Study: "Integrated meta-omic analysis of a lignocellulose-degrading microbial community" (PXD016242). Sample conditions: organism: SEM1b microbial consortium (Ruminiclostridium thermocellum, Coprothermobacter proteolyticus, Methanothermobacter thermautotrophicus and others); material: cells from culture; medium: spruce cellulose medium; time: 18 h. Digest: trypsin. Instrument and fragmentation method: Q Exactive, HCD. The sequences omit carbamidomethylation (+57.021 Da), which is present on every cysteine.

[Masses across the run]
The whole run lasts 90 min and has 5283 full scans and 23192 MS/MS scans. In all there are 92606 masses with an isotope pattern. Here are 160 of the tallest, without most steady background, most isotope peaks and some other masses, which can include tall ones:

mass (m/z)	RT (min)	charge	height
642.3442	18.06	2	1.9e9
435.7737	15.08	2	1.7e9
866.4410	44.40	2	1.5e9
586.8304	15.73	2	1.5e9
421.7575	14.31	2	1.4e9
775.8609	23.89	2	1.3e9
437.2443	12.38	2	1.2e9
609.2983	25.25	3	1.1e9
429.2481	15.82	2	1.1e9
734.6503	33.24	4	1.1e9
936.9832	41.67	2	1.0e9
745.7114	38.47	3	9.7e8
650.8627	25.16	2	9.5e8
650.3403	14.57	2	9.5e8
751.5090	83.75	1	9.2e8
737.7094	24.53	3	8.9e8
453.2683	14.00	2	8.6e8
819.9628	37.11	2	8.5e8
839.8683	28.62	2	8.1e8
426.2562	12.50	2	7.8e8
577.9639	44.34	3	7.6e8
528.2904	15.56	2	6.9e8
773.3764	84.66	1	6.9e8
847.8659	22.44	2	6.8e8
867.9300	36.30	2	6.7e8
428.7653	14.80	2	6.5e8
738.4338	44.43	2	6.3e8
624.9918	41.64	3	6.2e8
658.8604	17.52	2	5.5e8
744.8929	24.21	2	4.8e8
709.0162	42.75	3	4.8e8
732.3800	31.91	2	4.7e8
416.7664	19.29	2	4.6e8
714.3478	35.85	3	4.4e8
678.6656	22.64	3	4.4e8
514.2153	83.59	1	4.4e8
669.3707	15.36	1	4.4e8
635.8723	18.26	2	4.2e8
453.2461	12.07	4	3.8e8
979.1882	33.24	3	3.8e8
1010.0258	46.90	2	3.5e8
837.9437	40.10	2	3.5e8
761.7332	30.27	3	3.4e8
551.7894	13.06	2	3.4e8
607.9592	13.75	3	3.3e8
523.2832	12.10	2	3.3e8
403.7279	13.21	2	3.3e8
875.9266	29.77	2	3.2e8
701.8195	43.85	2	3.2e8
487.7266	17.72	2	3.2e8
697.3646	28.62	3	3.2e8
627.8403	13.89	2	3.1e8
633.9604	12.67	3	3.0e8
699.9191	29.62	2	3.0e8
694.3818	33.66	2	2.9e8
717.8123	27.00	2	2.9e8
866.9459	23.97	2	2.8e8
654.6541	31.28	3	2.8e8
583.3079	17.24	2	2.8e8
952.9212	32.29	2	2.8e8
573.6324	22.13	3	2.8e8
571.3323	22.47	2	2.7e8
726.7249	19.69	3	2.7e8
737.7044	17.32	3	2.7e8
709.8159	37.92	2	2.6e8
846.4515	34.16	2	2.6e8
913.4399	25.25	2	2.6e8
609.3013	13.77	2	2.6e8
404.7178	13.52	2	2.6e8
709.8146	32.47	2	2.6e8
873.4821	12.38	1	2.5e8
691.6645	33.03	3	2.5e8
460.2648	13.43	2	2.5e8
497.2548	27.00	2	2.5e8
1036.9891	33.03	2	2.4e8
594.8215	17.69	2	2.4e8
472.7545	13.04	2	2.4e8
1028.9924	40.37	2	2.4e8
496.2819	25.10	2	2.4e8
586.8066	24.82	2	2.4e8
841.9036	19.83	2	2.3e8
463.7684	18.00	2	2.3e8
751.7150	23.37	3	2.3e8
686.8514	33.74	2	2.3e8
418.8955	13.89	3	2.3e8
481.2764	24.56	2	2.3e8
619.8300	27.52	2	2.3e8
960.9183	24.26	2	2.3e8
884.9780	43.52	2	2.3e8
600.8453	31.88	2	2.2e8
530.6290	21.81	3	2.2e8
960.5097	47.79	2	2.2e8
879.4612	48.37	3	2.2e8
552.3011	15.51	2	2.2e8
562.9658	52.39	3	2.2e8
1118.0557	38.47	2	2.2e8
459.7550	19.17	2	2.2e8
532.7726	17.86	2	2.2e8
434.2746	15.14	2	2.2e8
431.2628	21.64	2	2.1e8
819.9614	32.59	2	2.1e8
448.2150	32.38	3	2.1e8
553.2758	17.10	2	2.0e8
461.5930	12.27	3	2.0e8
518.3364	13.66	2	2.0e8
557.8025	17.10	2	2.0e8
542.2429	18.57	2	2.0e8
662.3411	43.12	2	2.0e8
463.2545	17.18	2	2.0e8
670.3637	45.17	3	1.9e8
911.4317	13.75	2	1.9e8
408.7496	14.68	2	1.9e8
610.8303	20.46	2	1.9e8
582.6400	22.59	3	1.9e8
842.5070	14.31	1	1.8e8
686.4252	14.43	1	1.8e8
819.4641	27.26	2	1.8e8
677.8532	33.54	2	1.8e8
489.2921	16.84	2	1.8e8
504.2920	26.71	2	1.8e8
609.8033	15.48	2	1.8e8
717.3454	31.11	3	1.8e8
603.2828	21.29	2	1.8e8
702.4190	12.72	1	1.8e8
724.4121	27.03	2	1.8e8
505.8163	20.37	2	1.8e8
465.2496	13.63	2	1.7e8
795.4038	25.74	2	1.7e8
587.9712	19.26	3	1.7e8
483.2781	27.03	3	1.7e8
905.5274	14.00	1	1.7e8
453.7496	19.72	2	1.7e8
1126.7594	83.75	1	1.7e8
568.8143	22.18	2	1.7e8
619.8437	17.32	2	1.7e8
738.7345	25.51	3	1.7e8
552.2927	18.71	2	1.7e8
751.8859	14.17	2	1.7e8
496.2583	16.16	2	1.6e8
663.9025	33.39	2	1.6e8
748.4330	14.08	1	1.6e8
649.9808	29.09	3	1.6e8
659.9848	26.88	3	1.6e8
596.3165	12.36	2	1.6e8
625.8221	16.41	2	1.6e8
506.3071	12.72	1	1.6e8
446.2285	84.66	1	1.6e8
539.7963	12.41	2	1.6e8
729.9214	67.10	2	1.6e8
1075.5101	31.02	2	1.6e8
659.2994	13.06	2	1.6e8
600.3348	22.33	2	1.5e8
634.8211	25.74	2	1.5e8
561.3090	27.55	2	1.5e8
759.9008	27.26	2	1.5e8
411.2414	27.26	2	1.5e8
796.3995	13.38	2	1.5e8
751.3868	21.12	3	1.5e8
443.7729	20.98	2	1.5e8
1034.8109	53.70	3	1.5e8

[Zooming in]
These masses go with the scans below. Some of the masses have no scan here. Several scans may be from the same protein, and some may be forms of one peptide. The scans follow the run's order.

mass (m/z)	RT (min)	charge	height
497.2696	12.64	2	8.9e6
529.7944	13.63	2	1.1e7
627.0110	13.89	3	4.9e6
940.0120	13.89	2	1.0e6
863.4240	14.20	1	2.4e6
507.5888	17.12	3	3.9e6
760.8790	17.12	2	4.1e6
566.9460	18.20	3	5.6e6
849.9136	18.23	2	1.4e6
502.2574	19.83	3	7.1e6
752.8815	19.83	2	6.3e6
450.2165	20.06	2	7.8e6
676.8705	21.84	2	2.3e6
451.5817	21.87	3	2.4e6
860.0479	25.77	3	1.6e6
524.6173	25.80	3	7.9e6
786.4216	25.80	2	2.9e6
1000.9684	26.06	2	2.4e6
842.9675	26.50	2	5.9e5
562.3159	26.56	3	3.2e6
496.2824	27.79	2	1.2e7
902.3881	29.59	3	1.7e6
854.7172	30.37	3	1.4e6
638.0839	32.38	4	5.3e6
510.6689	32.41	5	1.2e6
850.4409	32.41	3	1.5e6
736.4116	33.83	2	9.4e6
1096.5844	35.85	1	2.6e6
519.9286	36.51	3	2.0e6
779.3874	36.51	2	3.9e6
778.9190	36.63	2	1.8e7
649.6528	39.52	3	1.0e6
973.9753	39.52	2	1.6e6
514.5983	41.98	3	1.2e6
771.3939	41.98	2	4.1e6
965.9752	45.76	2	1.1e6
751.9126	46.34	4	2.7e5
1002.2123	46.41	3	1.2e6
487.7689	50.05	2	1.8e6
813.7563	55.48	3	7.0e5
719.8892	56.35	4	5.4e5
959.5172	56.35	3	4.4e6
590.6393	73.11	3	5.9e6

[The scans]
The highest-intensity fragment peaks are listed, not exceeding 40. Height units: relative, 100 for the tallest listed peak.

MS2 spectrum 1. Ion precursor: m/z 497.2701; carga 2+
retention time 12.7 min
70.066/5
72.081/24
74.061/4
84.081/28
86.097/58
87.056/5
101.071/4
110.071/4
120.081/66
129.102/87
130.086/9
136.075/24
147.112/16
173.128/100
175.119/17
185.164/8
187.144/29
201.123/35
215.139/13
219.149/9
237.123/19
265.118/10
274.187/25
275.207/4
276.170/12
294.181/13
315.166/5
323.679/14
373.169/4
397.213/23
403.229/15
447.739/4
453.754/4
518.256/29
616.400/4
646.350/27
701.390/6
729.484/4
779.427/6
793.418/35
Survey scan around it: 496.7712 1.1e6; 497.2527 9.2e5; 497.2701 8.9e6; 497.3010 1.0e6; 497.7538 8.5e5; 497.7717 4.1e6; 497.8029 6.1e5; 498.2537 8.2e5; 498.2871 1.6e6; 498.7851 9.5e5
Peak assignments:
175.119,y1+
274.187,y2+
403.229,y3+
518.256,y4+
646.350,y5+
323.679,y5++
793.418,y6+
397.213,y6++
453.754,y7++
201.123,b2+
315.166,y5-NH3++
173.128,a2+
276.170,FK internal
373.169,KDE internal
72.081,imm. V
84.081,imm. K-NH3
86.097,imm. L/I
120.081,imm. F
Best match: SLFKDEVR (confidence 0.99)

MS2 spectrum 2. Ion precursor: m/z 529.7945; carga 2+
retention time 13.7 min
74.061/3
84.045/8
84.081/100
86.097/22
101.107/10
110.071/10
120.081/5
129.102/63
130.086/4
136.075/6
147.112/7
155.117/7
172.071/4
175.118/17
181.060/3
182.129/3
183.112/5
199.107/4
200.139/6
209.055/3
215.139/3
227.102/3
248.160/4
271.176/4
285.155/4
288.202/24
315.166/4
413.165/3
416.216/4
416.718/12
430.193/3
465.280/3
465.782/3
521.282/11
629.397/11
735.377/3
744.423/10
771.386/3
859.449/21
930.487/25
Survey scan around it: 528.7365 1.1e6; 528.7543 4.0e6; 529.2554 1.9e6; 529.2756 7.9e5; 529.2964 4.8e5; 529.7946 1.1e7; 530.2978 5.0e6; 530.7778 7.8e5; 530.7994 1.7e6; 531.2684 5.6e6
Peak assignments:
175.118,y1+
288.202,y2+
629.397,y5+
744.423,y6+
859.449,y7+
930.487,y8+
200.139,b2+
315.166,b3+
430.193,b4+
771.386,b7+
271.176,y2-NH3+
182.129,b2-H2O+
183.112,b2-NH3+
413.165,b4-NH3+
101.107,a1+
521.282,precursor-NH3++
84.045,imm. E-H2O
84.081,imm. K-NH3
86.097,imm. L/I
Best match: KADDVIEIR (confidence 0.99)

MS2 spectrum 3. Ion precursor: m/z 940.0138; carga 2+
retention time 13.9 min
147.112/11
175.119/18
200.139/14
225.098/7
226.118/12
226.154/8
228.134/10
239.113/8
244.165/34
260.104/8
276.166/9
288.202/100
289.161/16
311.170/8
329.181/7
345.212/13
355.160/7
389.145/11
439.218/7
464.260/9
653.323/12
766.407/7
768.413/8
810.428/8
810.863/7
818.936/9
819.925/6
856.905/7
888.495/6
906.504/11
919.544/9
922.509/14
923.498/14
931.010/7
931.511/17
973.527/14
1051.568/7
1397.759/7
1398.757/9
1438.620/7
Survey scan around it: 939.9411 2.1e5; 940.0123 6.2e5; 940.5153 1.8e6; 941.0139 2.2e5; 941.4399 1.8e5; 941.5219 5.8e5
Peak assignments:
147.112,y1+
244.165,y2+
345.212,y3+
906.504,y8+
973.527,b8+
1397.759,b12+
226.154,y2-H2O+
464.260,y4-H2O+
888.495,y8-H2O+
931.010,precursor-H2O++
1398.757,b12+ M+1
Best match: KLYGVQFHPEVVHTPK (confidence 0.90)

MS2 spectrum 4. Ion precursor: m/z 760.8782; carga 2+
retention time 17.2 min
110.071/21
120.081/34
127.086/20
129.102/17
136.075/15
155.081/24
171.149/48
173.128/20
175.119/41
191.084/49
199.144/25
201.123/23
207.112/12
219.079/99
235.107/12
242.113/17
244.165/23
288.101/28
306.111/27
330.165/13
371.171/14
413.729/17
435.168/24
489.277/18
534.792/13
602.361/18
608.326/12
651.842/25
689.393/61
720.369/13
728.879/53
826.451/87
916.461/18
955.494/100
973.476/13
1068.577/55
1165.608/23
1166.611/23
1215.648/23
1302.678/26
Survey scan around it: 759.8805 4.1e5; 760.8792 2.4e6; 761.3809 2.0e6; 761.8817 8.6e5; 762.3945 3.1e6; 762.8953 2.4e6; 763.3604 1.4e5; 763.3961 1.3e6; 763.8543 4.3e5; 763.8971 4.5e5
Peak assignments:
175.119,y1+
489.277,y4+
602.361,y5+
689.393,y6+
826.451,y7+
413.729,y7++
955.494,y8+
1068.577,y9+
534.792,y9++
1215.648,y10+
608.326,y10++
1302.678,y11+
651.842,y11++
219.079,b2+
306.111,b3+
155.081,b2-CH4SO+
242.113,b3-CH4SO+
288.101,b3-H2O+
435.168,b4-H2O+
191.084,a2+
728.879,precursor-CH4SO++
173.128,SI-CO internal
201.123,SI internal
207.112,SF-CO internal
235.107,SF internal
110.071,imm. H
120.081,imm. F
Best match: M[Oxidation]ASFIEHSINSIR (confidence 0.99)

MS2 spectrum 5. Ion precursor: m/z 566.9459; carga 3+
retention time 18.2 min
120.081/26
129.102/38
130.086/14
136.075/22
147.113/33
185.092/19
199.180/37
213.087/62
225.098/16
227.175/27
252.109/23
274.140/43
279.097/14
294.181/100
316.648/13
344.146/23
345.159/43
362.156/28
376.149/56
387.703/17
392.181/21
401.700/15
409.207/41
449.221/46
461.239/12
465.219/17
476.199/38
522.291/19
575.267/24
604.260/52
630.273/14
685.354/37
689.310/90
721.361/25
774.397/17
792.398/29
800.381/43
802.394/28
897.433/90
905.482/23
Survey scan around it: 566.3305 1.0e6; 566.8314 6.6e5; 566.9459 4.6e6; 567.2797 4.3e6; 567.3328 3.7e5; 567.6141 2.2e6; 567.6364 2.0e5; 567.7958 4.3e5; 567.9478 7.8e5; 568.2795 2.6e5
Peak assignments:
147.113,y1+
294.181,y2+
409.207,y3+
522.291,y4+
685.354,y5+
800.381,y6+
897.433,y7+
449.221,y7++
225.098,b2+
362.156,b3+
476.199,b4+
575.267,b5+
316.648,b6++
689.310,b7+
345.159,b7++
802.394,b8+
401.700,b8++
129.102,y1-H2O+
130.086,y1-NH3+
392.181,y3-NH3+
344.146,b3-H2O+
774.397,a8+
185.092,PD-CO internal
213.087,PD internal
252.109,HN internal
279.097,DY internal
376.149,PDY internal
604.260,PDYID internal
120.081,imm. F
136.075,imm. Y
Best match: SHHNVGGLPDYIDFK (confidence 0.99)

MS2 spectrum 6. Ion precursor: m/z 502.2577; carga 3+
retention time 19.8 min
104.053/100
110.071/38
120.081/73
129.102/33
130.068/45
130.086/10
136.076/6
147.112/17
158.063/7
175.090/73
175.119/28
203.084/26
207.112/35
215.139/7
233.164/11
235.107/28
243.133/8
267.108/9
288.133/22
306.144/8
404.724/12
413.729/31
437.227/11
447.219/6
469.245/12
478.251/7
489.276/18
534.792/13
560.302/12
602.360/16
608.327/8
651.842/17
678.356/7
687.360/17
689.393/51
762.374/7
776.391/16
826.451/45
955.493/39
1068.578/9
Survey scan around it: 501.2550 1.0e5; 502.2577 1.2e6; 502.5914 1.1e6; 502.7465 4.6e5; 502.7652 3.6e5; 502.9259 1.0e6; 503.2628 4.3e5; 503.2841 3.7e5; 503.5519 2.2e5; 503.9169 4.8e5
Against scan 4, the neutral mass is about 15.99 Da lighter. Recurring here: that scan's y6+, y7+, y7++, y8+, y9+, y9++, y10++ and y11++. Shifted by that mass: scan 4's b2+ to 203.084.
Peak assignments:
175.119,y1+
489.276,y4+
602.360,y5+
689.393,y6+
826.451,y7+
413.729,y7++
955.493,y8+
478.251,y8++
1068.578,y9+
534.792,y9++
608.327,y10++
651.842,y11++
687.360,y12++
203.084,b2+
404.724,y7-H2O++
469.245,y8-H2O++
678.356,y12-H2O++
175.090,a2+
207.112,SF-CO internal
215.139,IE-CO internal
235.107,SF internal
243.133,IE internal
267.108,EH internal
288.133,ASF-H2O internal
306.144,ASF internal
104.053,imm. M
110.071,imm. H
120.081,imm. F
Best match: MASFIEHSINSIR (confidence 0.99)

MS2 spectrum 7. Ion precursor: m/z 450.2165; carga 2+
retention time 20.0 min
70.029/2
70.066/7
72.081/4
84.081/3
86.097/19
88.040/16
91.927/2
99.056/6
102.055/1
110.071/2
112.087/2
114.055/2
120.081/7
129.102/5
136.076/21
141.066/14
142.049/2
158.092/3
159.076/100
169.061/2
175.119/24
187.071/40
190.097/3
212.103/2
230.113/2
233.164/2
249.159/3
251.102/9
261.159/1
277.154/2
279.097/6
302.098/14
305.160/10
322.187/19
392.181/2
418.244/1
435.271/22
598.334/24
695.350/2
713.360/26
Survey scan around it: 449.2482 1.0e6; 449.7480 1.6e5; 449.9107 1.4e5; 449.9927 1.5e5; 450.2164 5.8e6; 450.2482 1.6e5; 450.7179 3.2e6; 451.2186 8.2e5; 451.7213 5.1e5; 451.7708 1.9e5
Peak assignments:
175.119,y1+
322.187,y2+
435.271,y3+
598.334,y4+
713.360,y5+
187.071,b2+
302.098,b3+
158.092,y1-NH3+
305.160,y2-NH3+
418.244,y3-NH3+
695.350,y5-H2O+
169.061,b2-H2O+
88.040,a1+
159.076,a2+
233.164,IF-CO internal
249.159,YI-CO internal
251.102,DY-CO internal
261.159,IF internal
277.154,YI internal
279.097,DY internal
392.181,DYI internal
86.097,imm. L/I
112.087,imm. R-NH3
120.081,imm. F
136.076,imm. Y
Best match: DADYIFR (confidence 0.99)

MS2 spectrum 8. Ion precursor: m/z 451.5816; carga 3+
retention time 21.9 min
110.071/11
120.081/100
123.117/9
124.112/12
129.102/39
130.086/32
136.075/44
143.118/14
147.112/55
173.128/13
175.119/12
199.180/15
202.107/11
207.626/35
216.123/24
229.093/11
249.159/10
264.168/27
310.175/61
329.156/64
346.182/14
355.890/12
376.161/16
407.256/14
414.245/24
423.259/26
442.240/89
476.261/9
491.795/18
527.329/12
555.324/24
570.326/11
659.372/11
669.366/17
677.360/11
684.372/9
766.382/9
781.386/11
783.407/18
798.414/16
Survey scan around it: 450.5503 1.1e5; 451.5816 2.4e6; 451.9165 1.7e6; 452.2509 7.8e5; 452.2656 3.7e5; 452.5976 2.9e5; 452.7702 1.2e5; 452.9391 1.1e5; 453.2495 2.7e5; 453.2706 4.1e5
Peak assignments:
147.112,y1+
310.175,y2+
423.259,y3+
570.326,y4+
684.372,y5+
798.414,y6+
329.156,b3+
442.240,b4+
555.324,b5+
669.366,b6+
783.407,b7+
129.102,y1-H2O+
130.086,y1-NH3+
781.386,y6-NH3+
766.382,b7-NH3+
414.245,a4+
527.329,a5+
229.093,NN internal
376.161,NNF internal
120.081,imm. F
136.075,imm. Y
Best match: GRDILNNFLYK (confidence 0.99)

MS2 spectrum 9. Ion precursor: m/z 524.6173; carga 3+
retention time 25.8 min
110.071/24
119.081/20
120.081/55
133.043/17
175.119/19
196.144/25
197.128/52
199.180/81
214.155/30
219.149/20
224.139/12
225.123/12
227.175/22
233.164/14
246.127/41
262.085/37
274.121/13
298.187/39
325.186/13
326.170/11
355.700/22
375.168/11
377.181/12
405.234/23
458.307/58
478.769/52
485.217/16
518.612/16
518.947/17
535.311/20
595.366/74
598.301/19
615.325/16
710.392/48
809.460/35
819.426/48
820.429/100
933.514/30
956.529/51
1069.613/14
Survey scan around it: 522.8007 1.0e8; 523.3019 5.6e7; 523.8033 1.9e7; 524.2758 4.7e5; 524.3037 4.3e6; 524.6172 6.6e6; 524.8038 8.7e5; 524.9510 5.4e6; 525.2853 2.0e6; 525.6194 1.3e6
Peak assignments:
175.119,y1+
458.307,y4+
595.366,y5+
298.187,y5++
710.392,y6+
355.700,y6++
809.460,y7+
405.234,y7++
956.529,y8+
478.769,y8++
1069.613,y9+
535.311,y9++
615.325,y10++
224.139,b2-H2O+
225.123,b2-NH3+
325.186,b3-H2O+
326.170,b3-NH3+
485.217,b4-H2O+
598.301,b5-H2O+
214.155,a2+
518.612,precursor-H2O+++
199.180,LL-CO internal
227.175,LL internal
246.127,CI-CO internal
262.085,TC internal
274.121,CI internal
375.168,LTC internal
110.071,imm. H
120.081,imm. F
133.043,imm. C(cam)
518.947,precursor-H2O+++ M+1
Best match: QLTCIFVDHGLLR (confidence 0.99)

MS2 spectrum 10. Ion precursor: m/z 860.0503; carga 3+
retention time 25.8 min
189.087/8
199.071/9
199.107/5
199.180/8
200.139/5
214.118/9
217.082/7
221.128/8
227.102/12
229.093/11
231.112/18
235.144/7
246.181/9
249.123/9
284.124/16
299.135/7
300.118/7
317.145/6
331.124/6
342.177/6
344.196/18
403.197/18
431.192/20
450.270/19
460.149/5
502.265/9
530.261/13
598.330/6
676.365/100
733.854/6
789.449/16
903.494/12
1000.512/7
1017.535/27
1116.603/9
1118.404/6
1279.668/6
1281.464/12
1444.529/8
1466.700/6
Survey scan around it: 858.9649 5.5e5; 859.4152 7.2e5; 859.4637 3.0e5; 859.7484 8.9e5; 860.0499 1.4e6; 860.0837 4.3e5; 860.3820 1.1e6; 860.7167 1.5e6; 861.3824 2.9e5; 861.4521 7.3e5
Peak assignments:
246.181,y2+
450.270,y4+
676.365,y6+
789.449,y7+
903.494,y8+
1017.535,y9+
1116.603,y10+
1279.668,y11+
217.082,b2+
1000.512,y9-NH3+
199.071,b2-H2O+
300.118,b3-H2O+
460.149,b4-H2O+
1118.404,b9-H2O+
1281.464,b10-H2O+
1444.529,b11-H2O+
189.087,a2+
199.107,PE-CO internal
214.118,VN internal
227.102,PE internal
229.093,NN internal
284.124,PEG internal
342.177,NNL internal
431.192,PEGF internal
530.261,PEGFV internal
Best match: ESTCWM[Oxidation]SHTYYVNNLPEGFVK (confidence 0.90)

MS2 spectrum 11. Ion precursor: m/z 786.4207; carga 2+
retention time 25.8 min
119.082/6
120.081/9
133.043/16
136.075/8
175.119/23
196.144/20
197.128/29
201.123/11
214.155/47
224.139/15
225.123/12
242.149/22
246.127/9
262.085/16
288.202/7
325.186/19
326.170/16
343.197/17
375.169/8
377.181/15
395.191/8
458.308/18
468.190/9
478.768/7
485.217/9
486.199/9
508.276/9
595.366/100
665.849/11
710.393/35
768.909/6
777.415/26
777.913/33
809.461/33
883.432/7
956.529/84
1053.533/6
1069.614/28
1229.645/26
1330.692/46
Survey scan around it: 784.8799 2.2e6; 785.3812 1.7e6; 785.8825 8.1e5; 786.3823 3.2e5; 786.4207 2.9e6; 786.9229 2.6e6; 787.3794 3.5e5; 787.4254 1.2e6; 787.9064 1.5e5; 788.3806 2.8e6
Same neutral mass as scan 9, in a different charge state and at about the same time. Recurring here: that scan's y1+, y4+, y5+, y6+, y7+, y8+, y8++ and y9+.
Peak assignments:
175.119,y1+
288.202,y2+
458.308,y4+
595.366,y5+
710.393,y6+
809.461,y7+
956.529,y8+
478.768,y8++
1069.614,y9+
1229.645,y10+
1330.692,y11+
665.849,y11++
242.149,b2+
343.197,b3+
224.139,b2-H2O+
225.123,b2-NH3+
325.186,b3-H2O+
326.170,b3-NH3+
485.217,b4-H2O+
486.199,b4-NH3+
214.155,a2+
777.415,precursor-H2O++
777.913,precursor-NH3++
262.085,TC internal
375.169,LTC internal
120.081,imm. F
133.043,imm. C(cam)
Best match: QLTCIFVDHGLLR (confidence 0.99)

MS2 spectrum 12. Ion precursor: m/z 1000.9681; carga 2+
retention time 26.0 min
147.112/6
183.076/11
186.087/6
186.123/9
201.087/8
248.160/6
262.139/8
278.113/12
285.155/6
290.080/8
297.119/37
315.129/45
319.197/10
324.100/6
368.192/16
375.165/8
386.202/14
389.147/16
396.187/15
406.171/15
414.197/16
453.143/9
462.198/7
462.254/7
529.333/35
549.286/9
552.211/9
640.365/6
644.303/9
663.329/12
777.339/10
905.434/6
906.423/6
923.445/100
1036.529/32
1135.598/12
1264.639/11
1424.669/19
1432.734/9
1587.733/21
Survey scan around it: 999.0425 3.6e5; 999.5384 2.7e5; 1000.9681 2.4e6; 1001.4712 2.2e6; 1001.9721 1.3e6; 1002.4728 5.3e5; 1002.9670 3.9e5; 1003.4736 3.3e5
Peak assignments:
147.112,y1+
262.139,y2+
462.254,y4+
549.286,y5+
663.329,y6+
923.445,y8+
1036.529,y9+
1135.598,y10+
1264.639,y11+
1424.669,y12+
1587.733,y13+
201.087,b2+
315.129,b3+
414.197,b4+
905.434,y8-H2O+
906.423,y8-NH3+
183.076,b2-H2O+
297.119,b3-H2O+
396.187,b4-H2O+
386.202,a4+
186.087,AN internal
278.113,YN internal
285.155,ANV internal
290.080,CE internal
324.100,YC internal
375.165,PYN internal
389.147,CEV internal
453.143,YCE internal
462.198,PYNS internal
552.211,VYCE internal
Best match: EANVYCEVLPYNSSIDK (confidence 0.99)

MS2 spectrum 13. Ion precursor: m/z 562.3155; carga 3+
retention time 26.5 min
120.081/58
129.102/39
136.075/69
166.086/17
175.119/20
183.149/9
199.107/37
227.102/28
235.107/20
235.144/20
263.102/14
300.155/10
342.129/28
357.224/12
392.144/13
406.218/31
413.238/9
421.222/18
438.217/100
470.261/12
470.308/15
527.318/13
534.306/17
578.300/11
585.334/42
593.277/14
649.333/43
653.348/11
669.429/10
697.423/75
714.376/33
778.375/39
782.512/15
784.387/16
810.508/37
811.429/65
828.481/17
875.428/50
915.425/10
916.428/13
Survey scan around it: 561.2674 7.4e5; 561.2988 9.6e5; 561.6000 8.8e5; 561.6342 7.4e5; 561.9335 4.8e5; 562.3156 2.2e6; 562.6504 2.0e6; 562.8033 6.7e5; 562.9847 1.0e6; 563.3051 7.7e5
Peak assignments:
175.119,y1+
421.222,y3+
534.306,y4+
649.333,y5+
778.375,y6+
875.428,y7+
438.217,y7++
527.318,b5+
697.423,b7+
810.508,b8+
357.224,y3-CH4SO+
470.308,y4-CH4SO+
585.334,y5-CH4SO+
714.376,y6-CH4SO+
811.429,y7-CH4SO+
406.218,y7-CH4SO++
669.429,a7+
782.512,a8+
300.155,GIE internal
342.129,PED internal
413.238,GIEL internal
Best match: KVGIELGIPEDIVM[Oxidation]R (confidence 0.99)

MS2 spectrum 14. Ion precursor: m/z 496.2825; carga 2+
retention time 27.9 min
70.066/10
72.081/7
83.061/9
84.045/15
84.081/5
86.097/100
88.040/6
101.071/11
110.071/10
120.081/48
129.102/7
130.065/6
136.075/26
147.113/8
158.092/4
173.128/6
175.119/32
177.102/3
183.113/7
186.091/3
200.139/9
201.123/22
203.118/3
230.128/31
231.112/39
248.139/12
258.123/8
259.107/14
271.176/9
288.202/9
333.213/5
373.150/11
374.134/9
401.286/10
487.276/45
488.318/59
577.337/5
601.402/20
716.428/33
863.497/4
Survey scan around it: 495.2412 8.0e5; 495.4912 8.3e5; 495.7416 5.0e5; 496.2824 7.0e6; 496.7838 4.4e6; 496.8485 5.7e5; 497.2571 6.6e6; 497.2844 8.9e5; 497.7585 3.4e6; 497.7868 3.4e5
Peak assignments:
175.119,y1+
288.202,y2+
401.286,y3+
488.318,y4+
601.402,y5+
716.428,y6+
863.497,y7+
158.092,y1-NH3+
271.176,y2-NH3+
258.123,b2-H2O+
259.107,b2-NH3+
373.150,b3-H2O+
374.134,b3-NH3+
101.071,a1+
248.139,a2+
487.276,precursor-H2O++
173.128,IS-CO internal
183.113,IS-H2O internal
201.123,IS internal
84.045,imm. Q-NH3
86.097,imm. L/I
88.040,imm. D
120.081,imm. F
Best match: QFDISLIR (confidence 0.99)

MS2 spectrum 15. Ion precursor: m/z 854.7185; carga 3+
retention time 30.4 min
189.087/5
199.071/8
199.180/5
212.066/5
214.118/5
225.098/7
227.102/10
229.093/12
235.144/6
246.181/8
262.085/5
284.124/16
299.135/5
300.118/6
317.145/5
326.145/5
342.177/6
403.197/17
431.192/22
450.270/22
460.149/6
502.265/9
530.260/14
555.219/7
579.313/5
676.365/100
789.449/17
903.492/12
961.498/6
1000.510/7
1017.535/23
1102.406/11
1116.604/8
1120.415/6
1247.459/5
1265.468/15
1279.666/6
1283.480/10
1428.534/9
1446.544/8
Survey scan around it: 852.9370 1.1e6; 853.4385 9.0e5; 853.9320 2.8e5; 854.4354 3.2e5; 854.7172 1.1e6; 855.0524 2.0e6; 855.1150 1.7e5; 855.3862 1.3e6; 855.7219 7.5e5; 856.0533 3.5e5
Relative to scan 10, the neutral mass is about 16.00 Da lighter. The peaks in common include that scan's y2+, y4+, y6+, y7+, y8+, y9+, y10+ and y11+.
Peak assignments:
246.181,y2+
450.270,y4+
579.313,y5+
676.365,y6+
789.449,y7+
903.492,y8+
1017.535,y9+
1116.604,y10+
1279.666,y11+
1120.415,b9+
1283.480,b10+
1446.544,b11+
1000.510,y9-NH3+
199.071,b2-H2O+
300.118,b3-H2O+
460.149,b4-H2O+
1102.406,b9-H2O+
1265.468,b10-H2O+
1428.534,b11-H2O+
189.087,a2+
214.118,VN internal
225.098,SH internal
227.102,PE internal
229.093,NN internal
262.085,TC internal
284.124,PEG internal
326.145,SHT internal
342.177,NNL internal
431.192,PEGF internal
530.260,PEGFV internal
Best match: ESTCWMSHTYYVNNLPEGFVK (confidence 0.99)

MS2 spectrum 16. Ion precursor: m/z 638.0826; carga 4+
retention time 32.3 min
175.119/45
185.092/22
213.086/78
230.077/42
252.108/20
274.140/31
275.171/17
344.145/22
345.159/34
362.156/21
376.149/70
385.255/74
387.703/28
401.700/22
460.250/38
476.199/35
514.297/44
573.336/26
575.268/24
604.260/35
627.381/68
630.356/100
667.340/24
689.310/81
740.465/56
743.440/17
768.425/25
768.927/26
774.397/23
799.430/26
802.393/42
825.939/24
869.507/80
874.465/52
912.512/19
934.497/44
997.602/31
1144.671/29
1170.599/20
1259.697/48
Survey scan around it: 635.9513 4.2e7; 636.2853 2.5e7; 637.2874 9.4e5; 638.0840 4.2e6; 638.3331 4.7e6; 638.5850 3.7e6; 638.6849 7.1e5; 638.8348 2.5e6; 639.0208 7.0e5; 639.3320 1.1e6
Compared with scan 5, this peptide measures about 850.49 Da heavier. Shared peaks include that scan's b3+, b4+, b5+, b7+, b7++, b8+ and b8++. Shifted by that mass, divided by the ion's charge: scan 5's y1+ to 997.602 (y8+ here), y2+ to 1144.671 (y9+ here), y3+ to 1259.697 (y10+ here), y7++ to 874.465 (y14++ here).
Peak assignments:
175.119,y1+
385.255,y3+
514.297,y4+
627.381,y5+
740.465,y6+
869.507,y7+
997.602,y8+
1144.671,y9+
1259.697,y10+
630.356,y10++
768.425,y12++
825.939,y13++
874.465,y14++
362.156,b3+
476.199,b4+
575.268,b5+
689.310,b7+
345.159,b7++
802.393,b8+
401.700,b8++
344.145,b3-H2O+
774.397,a8+
185.092,PD-CO internal
213.086,PD internal
252.108,HN internal
376.149,PDY internal
604.260,PDYID internal
768.927,y12++ M+1
Best match: SHHNVGGLPDYIDFKEIIEPLR (confidence 0.99)

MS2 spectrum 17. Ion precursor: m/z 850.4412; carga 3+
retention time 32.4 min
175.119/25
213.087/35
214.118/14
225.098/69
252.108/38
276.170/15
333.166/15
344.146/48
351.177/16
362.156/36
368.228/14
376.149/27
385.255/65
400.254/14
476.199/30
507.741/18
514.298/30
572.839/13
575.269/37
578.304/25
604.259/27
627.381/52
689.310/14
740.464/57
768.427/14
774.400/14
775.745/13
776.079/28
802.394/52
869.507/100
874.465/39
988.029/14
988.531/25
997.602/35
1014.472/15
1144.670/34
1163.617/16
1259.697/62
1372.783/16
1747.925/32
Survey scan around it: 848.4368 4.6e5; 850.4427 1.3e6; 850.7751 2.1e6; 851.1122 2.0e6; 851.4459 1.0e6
Same neutral mass as scan 16, in a different charge state and at about the same time. The peaks in common include scan 16's y5+, y6+, y7+, y8+, y9+, y10+, y12++ and y14++.
Peak assignments:
175.119,y1+
385.255,y3+
514.298,y4+
627.381,y5+
740.464,y6+
869.507,y7+
997.602,y8+
1144.670,y9+
572.839,y9++
1259.697,y10+
1372.783,y11+
768.427,y12++
1747.925,y14+
874.465,y14++
988.029,y17++
775.745,y20+++
225.098,b2+
362.156,b3+
476.199,b4+
575.269,b5+
689.310,b7+
802.394,b8+
1014.472,b10+
507.741,b10++
368.228,y3-NH3+
344.146,b3-H2O+
774.400,a8+
213.087,PD internal
214.118,NV internal
252.108,HN internal
276.170,FK internal
351.177,HNV internal
376.149,PDY internal
604.259,PDYID internal
776.079,y20+++ M+1
988.531,y17++ M+1
Best match: SHHNVGGLPDYIDFKEIIEPLR (confidence 0.99)

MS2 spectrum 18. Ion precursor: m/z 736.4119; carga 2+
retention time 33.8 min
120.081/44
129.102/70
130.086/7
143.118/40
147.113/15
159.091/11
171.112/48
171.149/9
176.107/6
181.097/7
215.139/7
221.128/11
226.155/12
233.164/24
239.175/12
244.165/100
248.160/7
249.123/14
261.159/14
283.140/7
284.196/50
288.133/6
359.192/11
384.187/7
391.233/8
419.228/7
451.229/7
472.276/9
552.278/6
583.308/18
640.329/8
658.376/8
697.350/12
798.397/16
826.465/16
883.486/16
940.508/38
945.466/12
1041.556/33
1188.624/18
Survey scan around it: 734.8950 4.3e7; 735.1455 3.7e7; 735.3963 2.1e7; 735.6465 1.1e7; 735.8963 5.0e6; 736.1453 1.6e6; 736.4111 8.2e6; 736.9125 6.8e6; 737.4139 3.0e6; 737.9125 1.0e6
Peak assignments:
147.113,y1+
244.165,y2+
359.192,y3+
472.276,y4+
658.376,y6+
826.465,y8+
883.486,y9+
940.508,y10+
1041.556,y11+
1188.624,y12+
171.112,b2+
284.196,b3+
129.102,y1-H2O+
130.086,y1-NH3+
226.155,y2-H2O+
143.118,a2+
221.128,FT-CO internal
233.164,IF-CO internal
249.123,FT internal
261.159,IF internal
283.140,GGPA internal
419.228,IFTG internal
583.308,PASVLD internal
120.081,imm. F
Best match: GIIFTGGPASVLDPK (confidence 0.99)

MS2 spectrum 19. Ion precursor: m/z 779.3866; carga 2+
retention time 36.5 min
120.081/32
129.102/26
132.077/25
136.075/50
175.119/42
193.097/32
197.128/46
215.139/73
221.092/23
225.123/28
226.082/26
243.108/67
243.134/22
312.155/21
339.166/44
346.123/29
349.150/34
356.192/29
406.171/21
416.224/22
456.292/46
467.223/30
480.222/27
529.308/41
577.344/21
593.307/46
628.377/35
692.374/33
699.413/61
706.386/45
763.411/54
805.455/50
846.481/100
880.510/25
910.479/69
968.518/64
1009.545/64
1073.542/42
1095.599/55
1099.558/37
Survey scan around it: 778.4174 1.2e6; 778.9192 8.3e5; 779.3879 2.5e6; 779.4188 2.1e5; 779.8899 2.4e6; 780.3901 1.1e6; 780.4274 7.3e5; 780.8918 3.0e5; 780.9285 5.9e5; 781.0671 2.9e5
Peak assignments:
175.119,y1+
480.222,y4+
593.307,y5+
692.374,y6+
763.411,y7+
910.479,y8+
1073.542,y9+
243.134,b2+
416.224,y4-CH4SO+
529.308,y5-CH4SO+
628.377,y6-CH4SO+
699.413,y7-CH4SO+
846.481,y8-CH4SO+
1009.545,y9-CH4SO+
225.123,b2-H2O+
339.166,b3-H2O+
467.223,b4-H2O+
215.139,a2+
356.192,INQ internal
406.171,NQY internal
120.081,imm. F
136.075,imm. Y
Best match: EINQYFAVLTGM[Oxidation]R (confidence 0.99)

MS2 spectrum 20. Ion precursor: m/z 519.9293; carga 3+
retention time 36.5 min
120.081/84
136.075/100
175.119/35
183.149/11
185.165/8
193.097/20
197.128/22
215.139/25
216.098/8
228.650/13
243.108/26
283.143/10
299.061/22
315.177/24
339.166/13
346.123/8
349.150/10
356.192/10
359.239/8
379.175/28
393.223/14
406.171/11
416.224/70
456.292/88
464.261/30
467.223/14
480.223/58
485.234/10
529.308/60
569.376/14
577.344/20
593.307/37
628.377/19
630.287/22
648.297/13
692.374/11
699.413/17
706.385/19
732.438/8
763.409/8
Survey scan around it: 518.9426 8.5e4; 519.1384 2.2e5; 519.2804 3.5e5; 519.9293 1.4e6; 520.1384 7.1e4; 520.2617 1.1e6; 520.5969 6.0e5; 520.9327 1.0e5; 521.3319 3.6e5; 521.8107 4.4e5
Same neutral mass as scan 19, at another charge and at about the same time. Recurring here: that scan's y1+, y4+, y5+, y6+ and y7+.
Peak assignments:
175.119,y1+
379.175,y3+
480.223,y4+
593.307,y5+
692.374,y6+
763.409,y7+
485.234,b4+
648.297,b5+
315.177,y3-CH4SO+
416.224,y4-CH4SO+
529.308,y5-CH4SO+
628.377,y6-CH4SO+
699.413,y7-CH4SO+
339.166,b3-H2O+
467.223,b4-H2O+
630.287,b5-H2O+
215.139,a2+
243.108,NQ internal
356.192,INQ internal
406.171,NQY internal
120.081,imm. F
136.075,imm. Y
Best match: EINQYFAVLTGM[Oxidation]R (confidence 0.99)

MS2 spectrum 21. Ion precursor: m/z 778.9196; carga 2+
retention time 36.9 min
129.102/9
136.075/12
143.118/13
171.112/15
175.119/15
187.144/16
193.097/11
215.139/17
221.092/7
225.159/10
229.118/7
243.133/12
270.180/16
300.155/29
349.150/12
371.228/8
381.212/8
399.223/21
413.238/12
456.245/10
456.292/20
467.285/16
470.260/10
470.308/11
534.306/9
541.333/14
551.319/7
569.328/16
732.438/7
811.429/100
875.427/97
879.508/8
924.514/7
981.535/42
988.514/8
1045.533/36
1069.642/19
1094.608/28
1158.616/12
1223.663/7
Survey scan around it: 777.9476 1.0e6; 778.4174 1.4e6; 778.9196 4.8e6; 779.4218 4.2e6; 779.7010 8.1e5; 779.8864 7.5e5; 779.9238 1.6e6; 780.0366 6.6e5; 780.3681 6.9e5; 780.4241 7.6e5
Against scan 13, this peptide measures about 128.10 Da lighter. Recurring here: scan 13's y1+, y4+ and y7+. Shifted by that mass: scan 13's b5+ to 399.223 (b4+ here), b7+ to 569.328 (b6+ here).
Peak assignments:
175.119,y1+
534.306,y4+
875.427,y7+
988.514,y8+
1045.533,y9+
1158.616,y10+
270.180,b3+
399.223,b4+
569.328,b6+
470.308,y4-CH4SO+
811.429,y7-CH4SO+
924.514,y8-CH4SO+
981.535,y9-CH4SO+
1223.663,y11-CH4SO+
381.212,b4-H2O+
551.319,b6-H2O+
129.102,a2+
371.228,a4+
541.333,a6+
300.155,GIE internal
413.238,GIEL internal
Best match: VGIELGIPEDIVM[Oxidation]R (confidence 0.99)

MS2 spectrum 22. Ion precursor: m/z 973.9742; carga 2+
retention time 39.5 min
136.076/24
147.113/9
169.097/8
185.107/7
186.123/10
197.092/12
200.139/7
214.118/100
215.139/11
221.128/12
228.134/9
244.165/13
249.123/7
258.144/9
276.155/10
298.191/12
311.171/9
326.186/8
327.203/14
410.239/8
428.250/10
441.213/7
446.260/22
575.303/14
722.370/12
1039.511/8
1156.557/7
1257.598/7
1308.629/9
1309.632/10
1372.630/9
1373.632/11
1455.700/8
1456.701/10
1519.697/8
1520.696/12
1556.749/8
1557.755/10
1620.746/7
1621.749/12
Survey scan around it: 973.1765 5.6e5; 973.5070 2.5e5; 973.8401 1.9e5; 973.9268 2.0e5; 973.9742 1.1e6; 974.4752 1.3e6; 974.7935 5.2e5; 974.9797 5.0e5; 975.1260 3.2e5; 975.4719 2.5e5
Peak assignments:
147.113,y1+
276.155,y2+
446.260,y4+
575.303,y5+
722.370,y6+
1156.557,y10+
1257.598,y11+
1519.697,y13+
1620.746,y14+
214.118,b2+
327.203,b3+
428.250,b4+
258.144,y2-H2O+
1308.629,y12-CH4SO+
1455.700,y13-CH4SO+
1556.749,y14-CH4SO+
197.092,b2-NH3+
410.239,b4-H2O+
186.123,a2+
200.139,NI-CO internal
215.139,IT internal
221.128,TF-CO internal
228.134,NI internal
249.123,TF internal
1309.632,y12-CH4SO+ M+1
1456.701,y13-CH4SO+ M+1
1520.696,y13+ M+1
1557.755,y14-CH4SO+ M+1
1621.749,y14+ M+1
Best match: VNITFDTSSM[Oxidation]LFEGIEK (confidence 0.99)

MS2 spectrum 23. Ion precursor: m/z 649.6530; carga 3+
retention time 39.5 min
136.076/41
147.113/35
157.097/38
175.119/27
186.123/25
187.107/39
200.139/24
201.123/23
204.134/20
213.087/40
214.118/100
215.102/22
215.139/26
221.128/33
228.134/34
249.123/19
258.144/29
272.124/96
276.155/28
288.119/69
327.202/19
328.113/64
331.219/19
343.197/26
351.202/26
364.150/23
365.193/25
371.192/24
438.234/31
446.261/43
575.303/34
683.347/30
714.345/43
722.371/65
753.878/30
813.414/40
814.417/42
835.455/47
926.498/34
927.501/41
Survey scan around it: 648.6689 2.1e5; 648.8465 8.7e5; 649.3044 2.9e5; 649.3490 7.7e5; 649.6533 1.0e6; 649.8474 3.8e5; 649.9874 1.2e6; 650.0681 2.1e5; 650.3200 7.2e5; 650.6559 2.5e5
The same neutral mass as scan 22, at another charge and at about the same time. Recurring here: that scan's b2+, b3+, y1+, y2+, y4+, y5+ and y6+.
Peak assignments:
147.113,y1+
276.155,y2+
446.261,y4+
575.303,y5+
722.371,y6+
835.455,y7+
214.118,b2+
327.202,b3+
258.144,y2-H2O+
186.123,a2+
364.150,TFD internal
Best match: VNITFDTSSM[Oxidation]LFEGIEK (confidence 0.99)
Apparently also in the isolation window: GVDVLVFESFGK, charge 2, m/z 648.84; its peaks: b2+ 157.097, y2+ 204.134, b3+ 272.124, y3+ 351.202, b4+ 371.192, y4+ 438.234, y6+ 714.345, y7+ 813.414, y8+ 926.498

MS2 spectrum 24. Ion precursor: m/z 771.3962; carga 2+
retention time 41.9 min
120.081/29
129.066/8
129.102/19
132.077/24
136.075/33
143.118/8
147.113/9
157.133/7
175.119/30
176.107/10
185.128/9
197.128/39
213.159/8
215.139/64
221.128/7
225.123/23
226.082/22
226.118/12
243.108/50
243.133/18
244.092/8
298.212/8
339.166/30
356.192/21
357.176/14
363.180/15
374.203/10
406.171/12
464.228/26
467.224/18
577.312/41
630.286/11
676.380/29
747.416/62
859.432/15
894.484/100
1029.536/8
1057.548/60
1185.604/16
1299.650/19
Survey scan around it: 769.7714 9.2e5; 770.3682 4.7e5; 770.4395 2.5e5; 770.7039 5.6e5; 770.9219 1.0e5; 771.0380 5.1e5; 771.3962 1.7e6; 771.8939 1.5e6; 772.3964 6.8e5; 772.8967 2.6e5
Compared with scan 19, the neutral mass is about 15.98 Da lighter. Recurring here: scan 19's b2+ and y1+. Moved by the same mass: that scan's y5+ to 577.312, y6+ to 676.380, y7+ to 747.416, y8+ to 894.484, y9+ to 1057.548.
Peak assignments:
175.119,y1+
363.180,y3+
464.228,y4+
577.312,y5+
676.380,y6+
747.416,y7+
894.484,y8+
1057.548,y9+
1185.604,y10+
1299.650,y11+
243.133,b2+
357.176,b3+
225.123,b2-H2O+
339.166,b3-H2O+
467.224,b4-H2O+
630.286,b5-H2O+
215.139,a2+
213.159,VL internal
243.108,NQ internal
356.192,INQ internal
406.171,NQY internal
120.081,imm. F
136.075,imm. Y
Best match: EINQYFAVLTGMR (confidence 0.99)

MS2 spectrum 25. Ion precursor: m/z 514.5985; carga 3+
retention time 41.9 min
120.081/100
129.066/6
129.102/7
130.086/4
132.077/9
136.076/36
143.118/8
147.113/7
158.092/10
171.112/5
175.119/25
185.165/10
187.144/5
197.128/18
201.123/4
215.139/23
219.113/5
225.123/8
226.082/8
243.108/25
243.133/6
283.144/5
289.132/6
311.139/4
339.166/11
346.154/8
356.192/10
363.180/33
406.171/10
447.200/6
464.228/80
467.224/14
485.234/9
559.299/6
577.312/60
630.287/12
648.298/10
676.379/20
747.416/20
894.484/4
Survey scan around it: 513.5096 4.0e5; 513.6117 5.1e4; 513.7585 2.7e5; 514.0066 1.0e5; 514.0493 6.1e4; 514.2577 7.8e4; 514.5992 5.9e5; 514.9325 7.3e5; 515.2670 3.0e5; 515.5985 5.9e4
Same neutral mass as scan 24, in a different charge state and at about the same time. Shared peaks include that scan's b2+, y1+, y3+, y4+, y5+, y6+, y7+ and y8+.
Peak assignments:
175.119,y1+
363.180,y3+
464.228,y4+
577.312,y5+
676.379,y6+
747.416,y7+
894.484,y8+
243.133,b2+
485.234,b4+
648.298,b5+
158.092,y1-NH3+
289.132,y2-NH3+
346.154,y3-NH3+
447.200,y4-NH3+
559.299,y5-H2O+
225.123,b2-H2O+
339.166,b3-H2O+
467.224,b4-H2O+
630.287,b5-H2O+
215.139,a2+
143.118,AV-CO internal
171.112,AV internal
219.113,FA internal
243.108,NQ internal
283.144,YF-CO internal
311.139,YF internal
356.192,INQ internal
406.171,NQY internal
120.081,imm. F
136.076,imm. Y
Best match: EINQYFAVLTGMR (confidence 0.99)

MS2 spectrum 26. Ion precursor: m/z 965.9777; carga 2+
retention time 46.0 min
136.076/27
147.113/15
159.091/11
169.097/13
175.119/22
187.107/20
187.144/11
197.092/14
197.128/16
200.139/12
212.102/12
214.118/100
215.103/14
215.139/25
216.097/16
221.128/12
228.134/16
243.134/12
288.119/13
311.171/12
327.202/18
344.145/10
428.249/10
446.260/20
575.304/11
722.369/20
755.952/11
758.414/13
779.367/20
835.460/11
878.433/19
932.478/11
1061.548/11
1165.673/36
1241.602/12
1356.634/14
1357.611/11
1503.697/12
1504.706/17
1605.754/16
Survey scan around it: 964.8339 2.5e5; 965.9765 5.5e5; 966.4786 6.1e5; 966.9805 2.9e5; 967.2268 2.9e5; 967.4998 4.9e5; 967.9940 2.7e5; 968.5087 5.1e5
Compared with scan 22, the neutral mass is about 15.99 Da lighter. Shared peaks include scan 22's b2+, b3+, b4+, y1+, y4+, y5+ and y6+. Moved by the same mass: that scan's y11+ to 1241.602, y13+ to 1503.697.
Peak assignments:
147.113,y1+
446.260,y4+
575.304,y5+
722.369,y6+
835.460,y7+
1241.602,y11+
1503.697,y13+
214.118,b2+
327.202,b3+
428.249,b4+
878.433,b8+
1356.634,b12+
197.092,b2-NH3+
1504.706,y13+ M+1
Best match: VNITFDTSSMLFEGIEK (confidence 0.99)

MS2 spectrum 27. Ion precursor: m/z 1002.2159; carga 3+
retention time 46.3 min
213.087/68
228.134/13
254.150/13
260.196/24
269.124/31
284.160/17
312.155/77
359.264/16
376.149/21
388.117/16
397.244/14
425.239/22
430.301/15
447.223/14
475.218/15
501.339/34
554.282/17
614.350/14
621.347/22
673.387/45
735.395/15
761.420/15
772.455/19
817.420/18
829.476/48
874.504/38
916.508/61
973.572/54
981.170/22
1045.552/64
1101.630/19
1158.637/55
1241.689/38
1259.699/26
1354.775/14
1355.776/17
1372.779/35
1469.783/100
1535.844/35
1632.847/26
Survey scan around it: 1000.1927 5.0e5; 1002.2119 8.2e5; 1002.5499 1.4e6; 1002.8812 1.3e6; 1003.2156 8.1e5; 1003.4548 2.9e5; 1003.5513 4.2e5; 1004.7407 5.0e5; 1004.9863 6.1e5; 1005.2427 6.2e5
Peak assignments:
260.196,y2+
359.264,y3+
430.301,y4+
501.339,y5+
673.387,y7+
772.455,y8+
829.476,y9+
916.508,y10+
1045.552,y11+
1469.783,y15+
735.395,y15++
1632.847,y16+
614.350,b6+
761.420,b7+
874.504,b8+
973.572,b9+
1101.630,b10+
1259.699,b12+
1372.779,b13+
1535.844,b14+
1241.689,b12-H2O+
621.347,b12-H2O++
1354.775,b13-H2O+
213.087,PD internal
228.134,VQ internal
312.155,PDV internal
376.149,YPD internal
425.239,PDVI internal
475.218,YPDV internal
554.282,PDVIE internal
1355.776,b13-H2O+ M+1
Best match: KIGTVDFLVQGTIYPDVIESGVGDAAVIK (confidence 0.99)

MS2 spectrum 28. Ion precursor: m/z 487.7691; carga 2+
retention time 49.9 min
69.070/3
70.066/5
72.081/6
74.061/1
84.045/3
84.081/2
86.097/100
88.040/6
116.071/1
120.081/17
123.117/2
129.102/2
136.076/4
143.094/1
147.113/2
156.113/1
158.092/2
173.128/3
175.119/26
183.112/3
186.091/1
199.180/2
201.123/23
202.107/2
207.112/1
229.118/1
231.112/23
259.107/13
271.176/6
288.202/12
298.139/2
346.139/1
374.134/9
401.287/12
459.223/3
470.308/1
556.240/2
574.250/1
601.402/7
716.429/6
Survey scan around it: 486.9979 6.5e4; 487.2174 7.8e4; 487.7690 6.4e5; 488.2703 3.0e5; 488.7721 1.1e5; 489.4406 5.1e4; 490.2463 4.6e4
Relative to scan 14, this peptide measures about 17.03 Da lighter. The peaks in common include that scan's y1+, y2+, y3+, y5+ and y6+.
Peak assignments:
175.119,y1+
288.202,y2+
401.287,y3+
601.402,y5+
716.429,y6+
259.107,b2+
374.134,b3+
574.250,b5+
158.092,y1-NH3+
271.176,y2-NH3+
470.308,y4-H2O+
556.240,b5-H2O+
84.045,a1+
231.112,a2+
346.139,a3+
173.128,IS-CO internal
183.112,IS-H2O internal
201.123,IS internal
229.118,DI internal
86.097,imm. L/I
88.040,imm. D
120.081,imm. F
Best match: [Gln->pyro-Glu]-QFDISLIR (confidence 0.99)

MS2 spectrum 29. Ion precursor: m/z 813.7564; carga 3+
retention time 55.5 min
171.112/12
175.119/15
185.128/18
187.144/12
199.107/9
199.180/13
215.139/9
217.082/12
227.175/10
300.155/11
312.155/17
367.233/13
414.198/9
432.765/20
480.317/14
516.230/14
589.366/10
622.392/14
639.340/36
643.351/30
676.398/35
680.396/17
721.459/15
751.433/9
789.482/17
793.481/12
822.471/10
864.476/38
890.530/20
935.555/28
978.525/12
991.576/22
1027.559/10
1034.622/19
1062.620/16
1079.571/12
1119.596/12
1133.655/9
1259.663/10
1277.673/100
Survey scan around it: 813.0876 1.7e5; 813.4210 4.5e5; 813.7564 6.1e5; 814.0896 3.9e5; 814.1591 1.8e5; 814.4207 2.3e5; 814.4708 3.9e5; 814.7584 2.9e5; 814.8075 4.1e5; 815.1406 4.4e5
Peak assignments:
175.119,y1+
199.107,b2+
751.433,b7+
432.765,b8++
935.555,b9+
171.112,a2+
Best match: PTRSPLVIAALFSFESMDSRGR as its M+2 isotope (confidence 0.15) or M[Oxidation]NNELILVLDFGGQYNQLIAR as its M+2 isotope (confidence 0.10)

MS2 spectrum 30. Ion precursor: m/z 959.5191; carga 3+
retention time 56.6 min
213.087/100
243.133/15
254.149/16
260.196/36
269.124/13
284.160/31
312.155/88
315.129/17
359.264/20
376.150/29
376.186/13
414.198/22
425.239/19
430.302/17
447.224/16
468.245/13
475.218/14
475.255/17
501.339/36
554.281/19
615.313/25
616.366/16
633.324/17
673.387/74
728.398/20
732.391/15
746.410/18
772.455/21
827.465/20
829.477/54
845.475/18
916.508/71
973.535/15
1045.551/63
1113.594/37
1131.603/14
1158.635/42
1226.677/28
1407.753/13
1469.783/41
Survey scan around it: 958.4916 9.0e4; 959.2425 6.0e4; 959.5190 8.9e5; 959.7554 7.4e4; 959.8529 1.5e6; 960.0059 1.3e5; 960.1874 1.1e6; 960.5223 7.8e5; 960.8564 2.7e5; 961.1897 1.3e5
Relative to scan 27, this peptide measures about 128.09 Da lighter. The peaks in common include that scan's y4+, y5+, y7+, y8+, y9+, y10+, y11+ and y15+. Shifted by that mass: that scan's b7+ to 633.324 (b6+ here), b8+ to 746.410 (b7+ here), b9+ to 845.475 (b8+ here), b10+ to 973.535 (b9+ here), b12+ to 1131.603 (b11+ here).
Peak assignments:
260.196,y2+
359.264,y3+
430.302,y4+
501.339,y5+
616.366,y6+
673.387,y7+
772.455,y8+
829.477,y9+
916.508,y10+
1045.551,y11+
1158.635,y12+
1469.783,y15+
633.324,b6+
746.410,b7+
845.475,b8+
973.535,b9+
1131.603,b11+
1407.753,b13+
254.149,b3-H2O+
468.245,b5-H2O+
615.313,b6-H2O+
728.398,b7-H2O+
827.465,b8-H2O+
1113.594,b11-H2O+
1226.677,b12-H2O+
213.087,PD internal
243.133,IE internal
312.155,PDV internal
315.129,GDAA internal
376.150,YPD internal
376.186,DFL internal
425.239,PDVI internal
475.218,YPDV internal
475.255,VDFL internal
554.281,PDVIE internal
Best match: IGTVDFLVQGTIYPDVIESGVGDAAVIK (confidence 0.99)

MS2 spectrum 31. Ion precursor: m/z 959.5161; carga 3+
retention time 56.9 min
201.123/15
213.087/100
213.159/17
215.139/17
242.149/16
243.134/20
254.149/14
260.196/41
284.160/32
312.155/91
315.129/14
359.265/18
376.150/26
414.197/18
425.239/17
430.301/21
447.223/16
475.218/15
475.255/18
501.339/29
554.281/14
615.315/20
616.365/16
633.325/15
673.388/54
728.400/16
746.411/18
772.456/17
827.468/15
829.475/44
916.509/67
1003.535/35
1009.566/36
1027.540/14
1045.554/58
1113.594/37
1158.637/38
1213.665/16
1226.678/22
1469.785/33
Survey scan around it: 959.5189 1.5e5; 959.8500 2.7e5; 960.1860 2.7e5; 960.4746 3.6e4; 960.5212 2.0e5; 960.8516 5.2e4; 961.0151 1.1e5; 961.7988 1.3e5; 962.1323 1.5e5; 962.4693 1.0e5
Same precursor as scan 30 and at about the same time. The peaks in common include scan 30's y6+, y7+, y8+, y9+, y10+, y11+, y12+ and y15+.
Peak assignments:
260.196,y2+
359.265,y3+
430.301,y4+
501.339,y5+
616.365,y6+
673.388,y7+
772.456,y8+
829.475,y9+
916.509,y10+
1045.554,y11+
1158.637,y12+
1469.785,y15+
633.325,b6+
746.411,b7+
1027.540,y11-H2O+
254.149,b3-H2O+
615.315,b6-H2O+
728.400,b7-H2O+
827.468,b8-H2O+
1113.594,b11-H2O+
1226.678,b12-H2O+
201.123,TV internal
213.087,PD internal
213.159,LV internal
215.139,TI internal
242.149,AAV internal
243.134,IE internal
312.155,PDV internal
315.129,GDAA internal
376.150,YPD internal
425.239,PDVI internal
475.218,YPDV internal
475.255,VDFL internal
554.281,PDVIE internal
Best match: IGTVDFLVQGTIYPDVIESGVGDAAVIK (confidence 0.99)

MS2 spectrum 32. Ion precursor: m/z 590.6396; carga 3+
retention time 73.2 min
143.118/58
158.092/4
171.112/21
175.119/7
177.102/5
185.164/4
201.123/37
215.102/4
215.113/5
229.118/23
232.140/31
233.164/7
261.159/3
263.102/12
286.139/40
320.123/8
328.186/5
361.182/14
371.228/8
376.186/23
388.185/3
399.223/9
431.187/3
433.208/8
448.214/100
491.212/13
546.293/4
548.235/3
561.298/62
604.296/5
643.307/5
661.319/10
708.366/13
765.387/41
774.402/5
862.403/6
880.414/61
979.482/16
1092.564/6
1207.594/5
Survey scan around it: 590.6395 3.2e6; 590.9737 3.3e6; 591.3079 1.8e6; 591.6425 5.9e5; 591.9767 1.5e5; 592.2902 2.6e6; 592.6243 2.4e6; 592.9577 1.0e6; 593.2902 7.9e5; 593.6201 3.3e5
Peak assignments: none
Best match: no peptide assigned

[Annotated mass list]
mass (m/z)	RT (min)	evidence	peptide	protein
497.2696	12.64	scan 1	SLFKDEVR	guaA
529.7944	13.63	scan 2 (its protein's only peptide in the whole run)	KADDVIEIR	pyk (rests on one peptide)
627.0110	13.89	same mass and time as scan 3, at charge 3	KLYGVQFHPEVVHTPK	guaA
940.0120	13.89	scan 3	KLYGVQFHPEVVHTPK	guaA
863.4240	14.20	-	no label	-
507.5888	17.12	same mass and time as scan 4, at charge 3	M[Oxidation]ASFIEHSINSIR	guaA
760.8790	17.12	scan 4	M[Oxidation]ASFIEHSINSIR	guaA
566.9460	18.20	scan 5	SHHNVGGLPDYIDFK	guaA
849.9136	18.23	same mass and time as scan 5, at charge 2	SHHNVGGLPDYIDFK	guaA
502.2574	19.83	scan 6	MASFIEHSINSIR	guaA
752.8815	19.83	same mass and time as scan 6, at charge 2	MASFIEHSINSIR	guaA
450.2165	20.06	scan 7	DADYIFR	guaA
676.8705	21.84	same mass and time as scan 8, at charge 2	GRDILNNFLYK	guaA
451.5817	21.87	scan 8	GRDILNNFLYK	guaA
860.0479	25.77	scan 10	ESTCWM[Oxidation]SHTYYVNNLPEGFVK	guaA
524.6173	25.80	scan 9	QLTCIFVDHGLLR	guaA
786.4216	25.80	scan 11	QLTCIFVDHGLLR	guaA
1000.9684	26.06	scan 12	EANVYCEVLPYNSSIDK	guaA
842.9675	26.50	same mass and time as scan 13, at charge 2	KVGIELGIPEDIVM[Oxidation]R	guaA
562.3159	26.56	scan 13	KVGIELGIPEDIVM[Oxidation]R	guaA
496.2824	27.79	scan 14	QFDISLIR	guaA
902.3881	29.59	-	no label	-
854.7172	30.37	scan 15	ESTCWMSHTYYVNNLPEGFVK	guaA
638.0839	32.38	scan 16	SHHNVGGLPDYIDFKEIIEPLR	guaA
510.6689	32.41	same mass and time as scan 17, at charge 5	SHHNVGGLPDYIDFKEIIEPLR	guaA
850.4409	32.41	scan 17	SHHNVGGLPDYIDFKEIIEPLR	guaA
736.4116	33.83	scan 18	GIIFTGGPASVLDPK	guaA
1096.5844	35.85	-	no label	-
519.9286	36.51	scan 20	EINQYFAVLTGM[Oxidation]R	guaA
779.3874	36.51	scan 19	EINQYFAVLTGM[Oxidation]R	guaA
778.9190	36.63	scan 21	VGIELGIPEDIVM[Oxidation]R	guaA
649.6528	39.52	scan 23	VNITFDTSSM[Oxidation]LFEGIEK	guaA
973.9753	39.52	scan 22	VNITFDTSSM[Oxidation]LFEGIEK	guaA
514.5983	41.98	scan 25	EINQYFAVLTGMR	guaA
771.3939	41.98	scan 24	EINQYFAVLTGMR	guaA
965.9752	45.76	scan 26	VNITFDTSSMLFEGIEK	guaA
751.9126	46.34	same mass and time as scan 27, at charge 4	KIGTVDFLVQGTIYPDVIESGVGDAAVIK	guaA
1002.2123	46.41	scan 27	KIGTVDFLVQGTIYPDVIESGVGDAAVIK	guaA
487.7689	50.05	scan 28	[Gln->pyro-Glu]-QFDISLIR	guaA
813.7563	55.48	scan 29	PTRSPLVIAALFSFESMDSRGR as its M+2 isotope (only a guess)	-
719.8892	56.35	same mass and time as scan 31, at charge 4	IGTVDFLVQGTIYPDVIESGVGDAAVIK	guaA
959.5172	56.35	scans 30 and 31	IGTVDFLVQGTIYPDVIESGVGDAAVIK	guaA
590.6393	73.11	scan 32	no label	-

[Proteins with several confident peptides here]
- Scans 1, 3, 4, 5, 6, 7, 8, 9, 10, 11, 12, 13, 14, 15, 16, 17, 18, 19, 20, 21, 22, 23, 24, 25, 26, 27, 28, 30 and 31: 18 peptides of GMP synthase [glutamine-hydrolyzing] (guaA, A3DCD4, Acetivibrio thermocellus). These scans cover residues 25-41, 49-63, 107-144, 162-188, 198-210, 242-254, 268-275, 313-386, 412-418 and 429-441 of its 511 residues.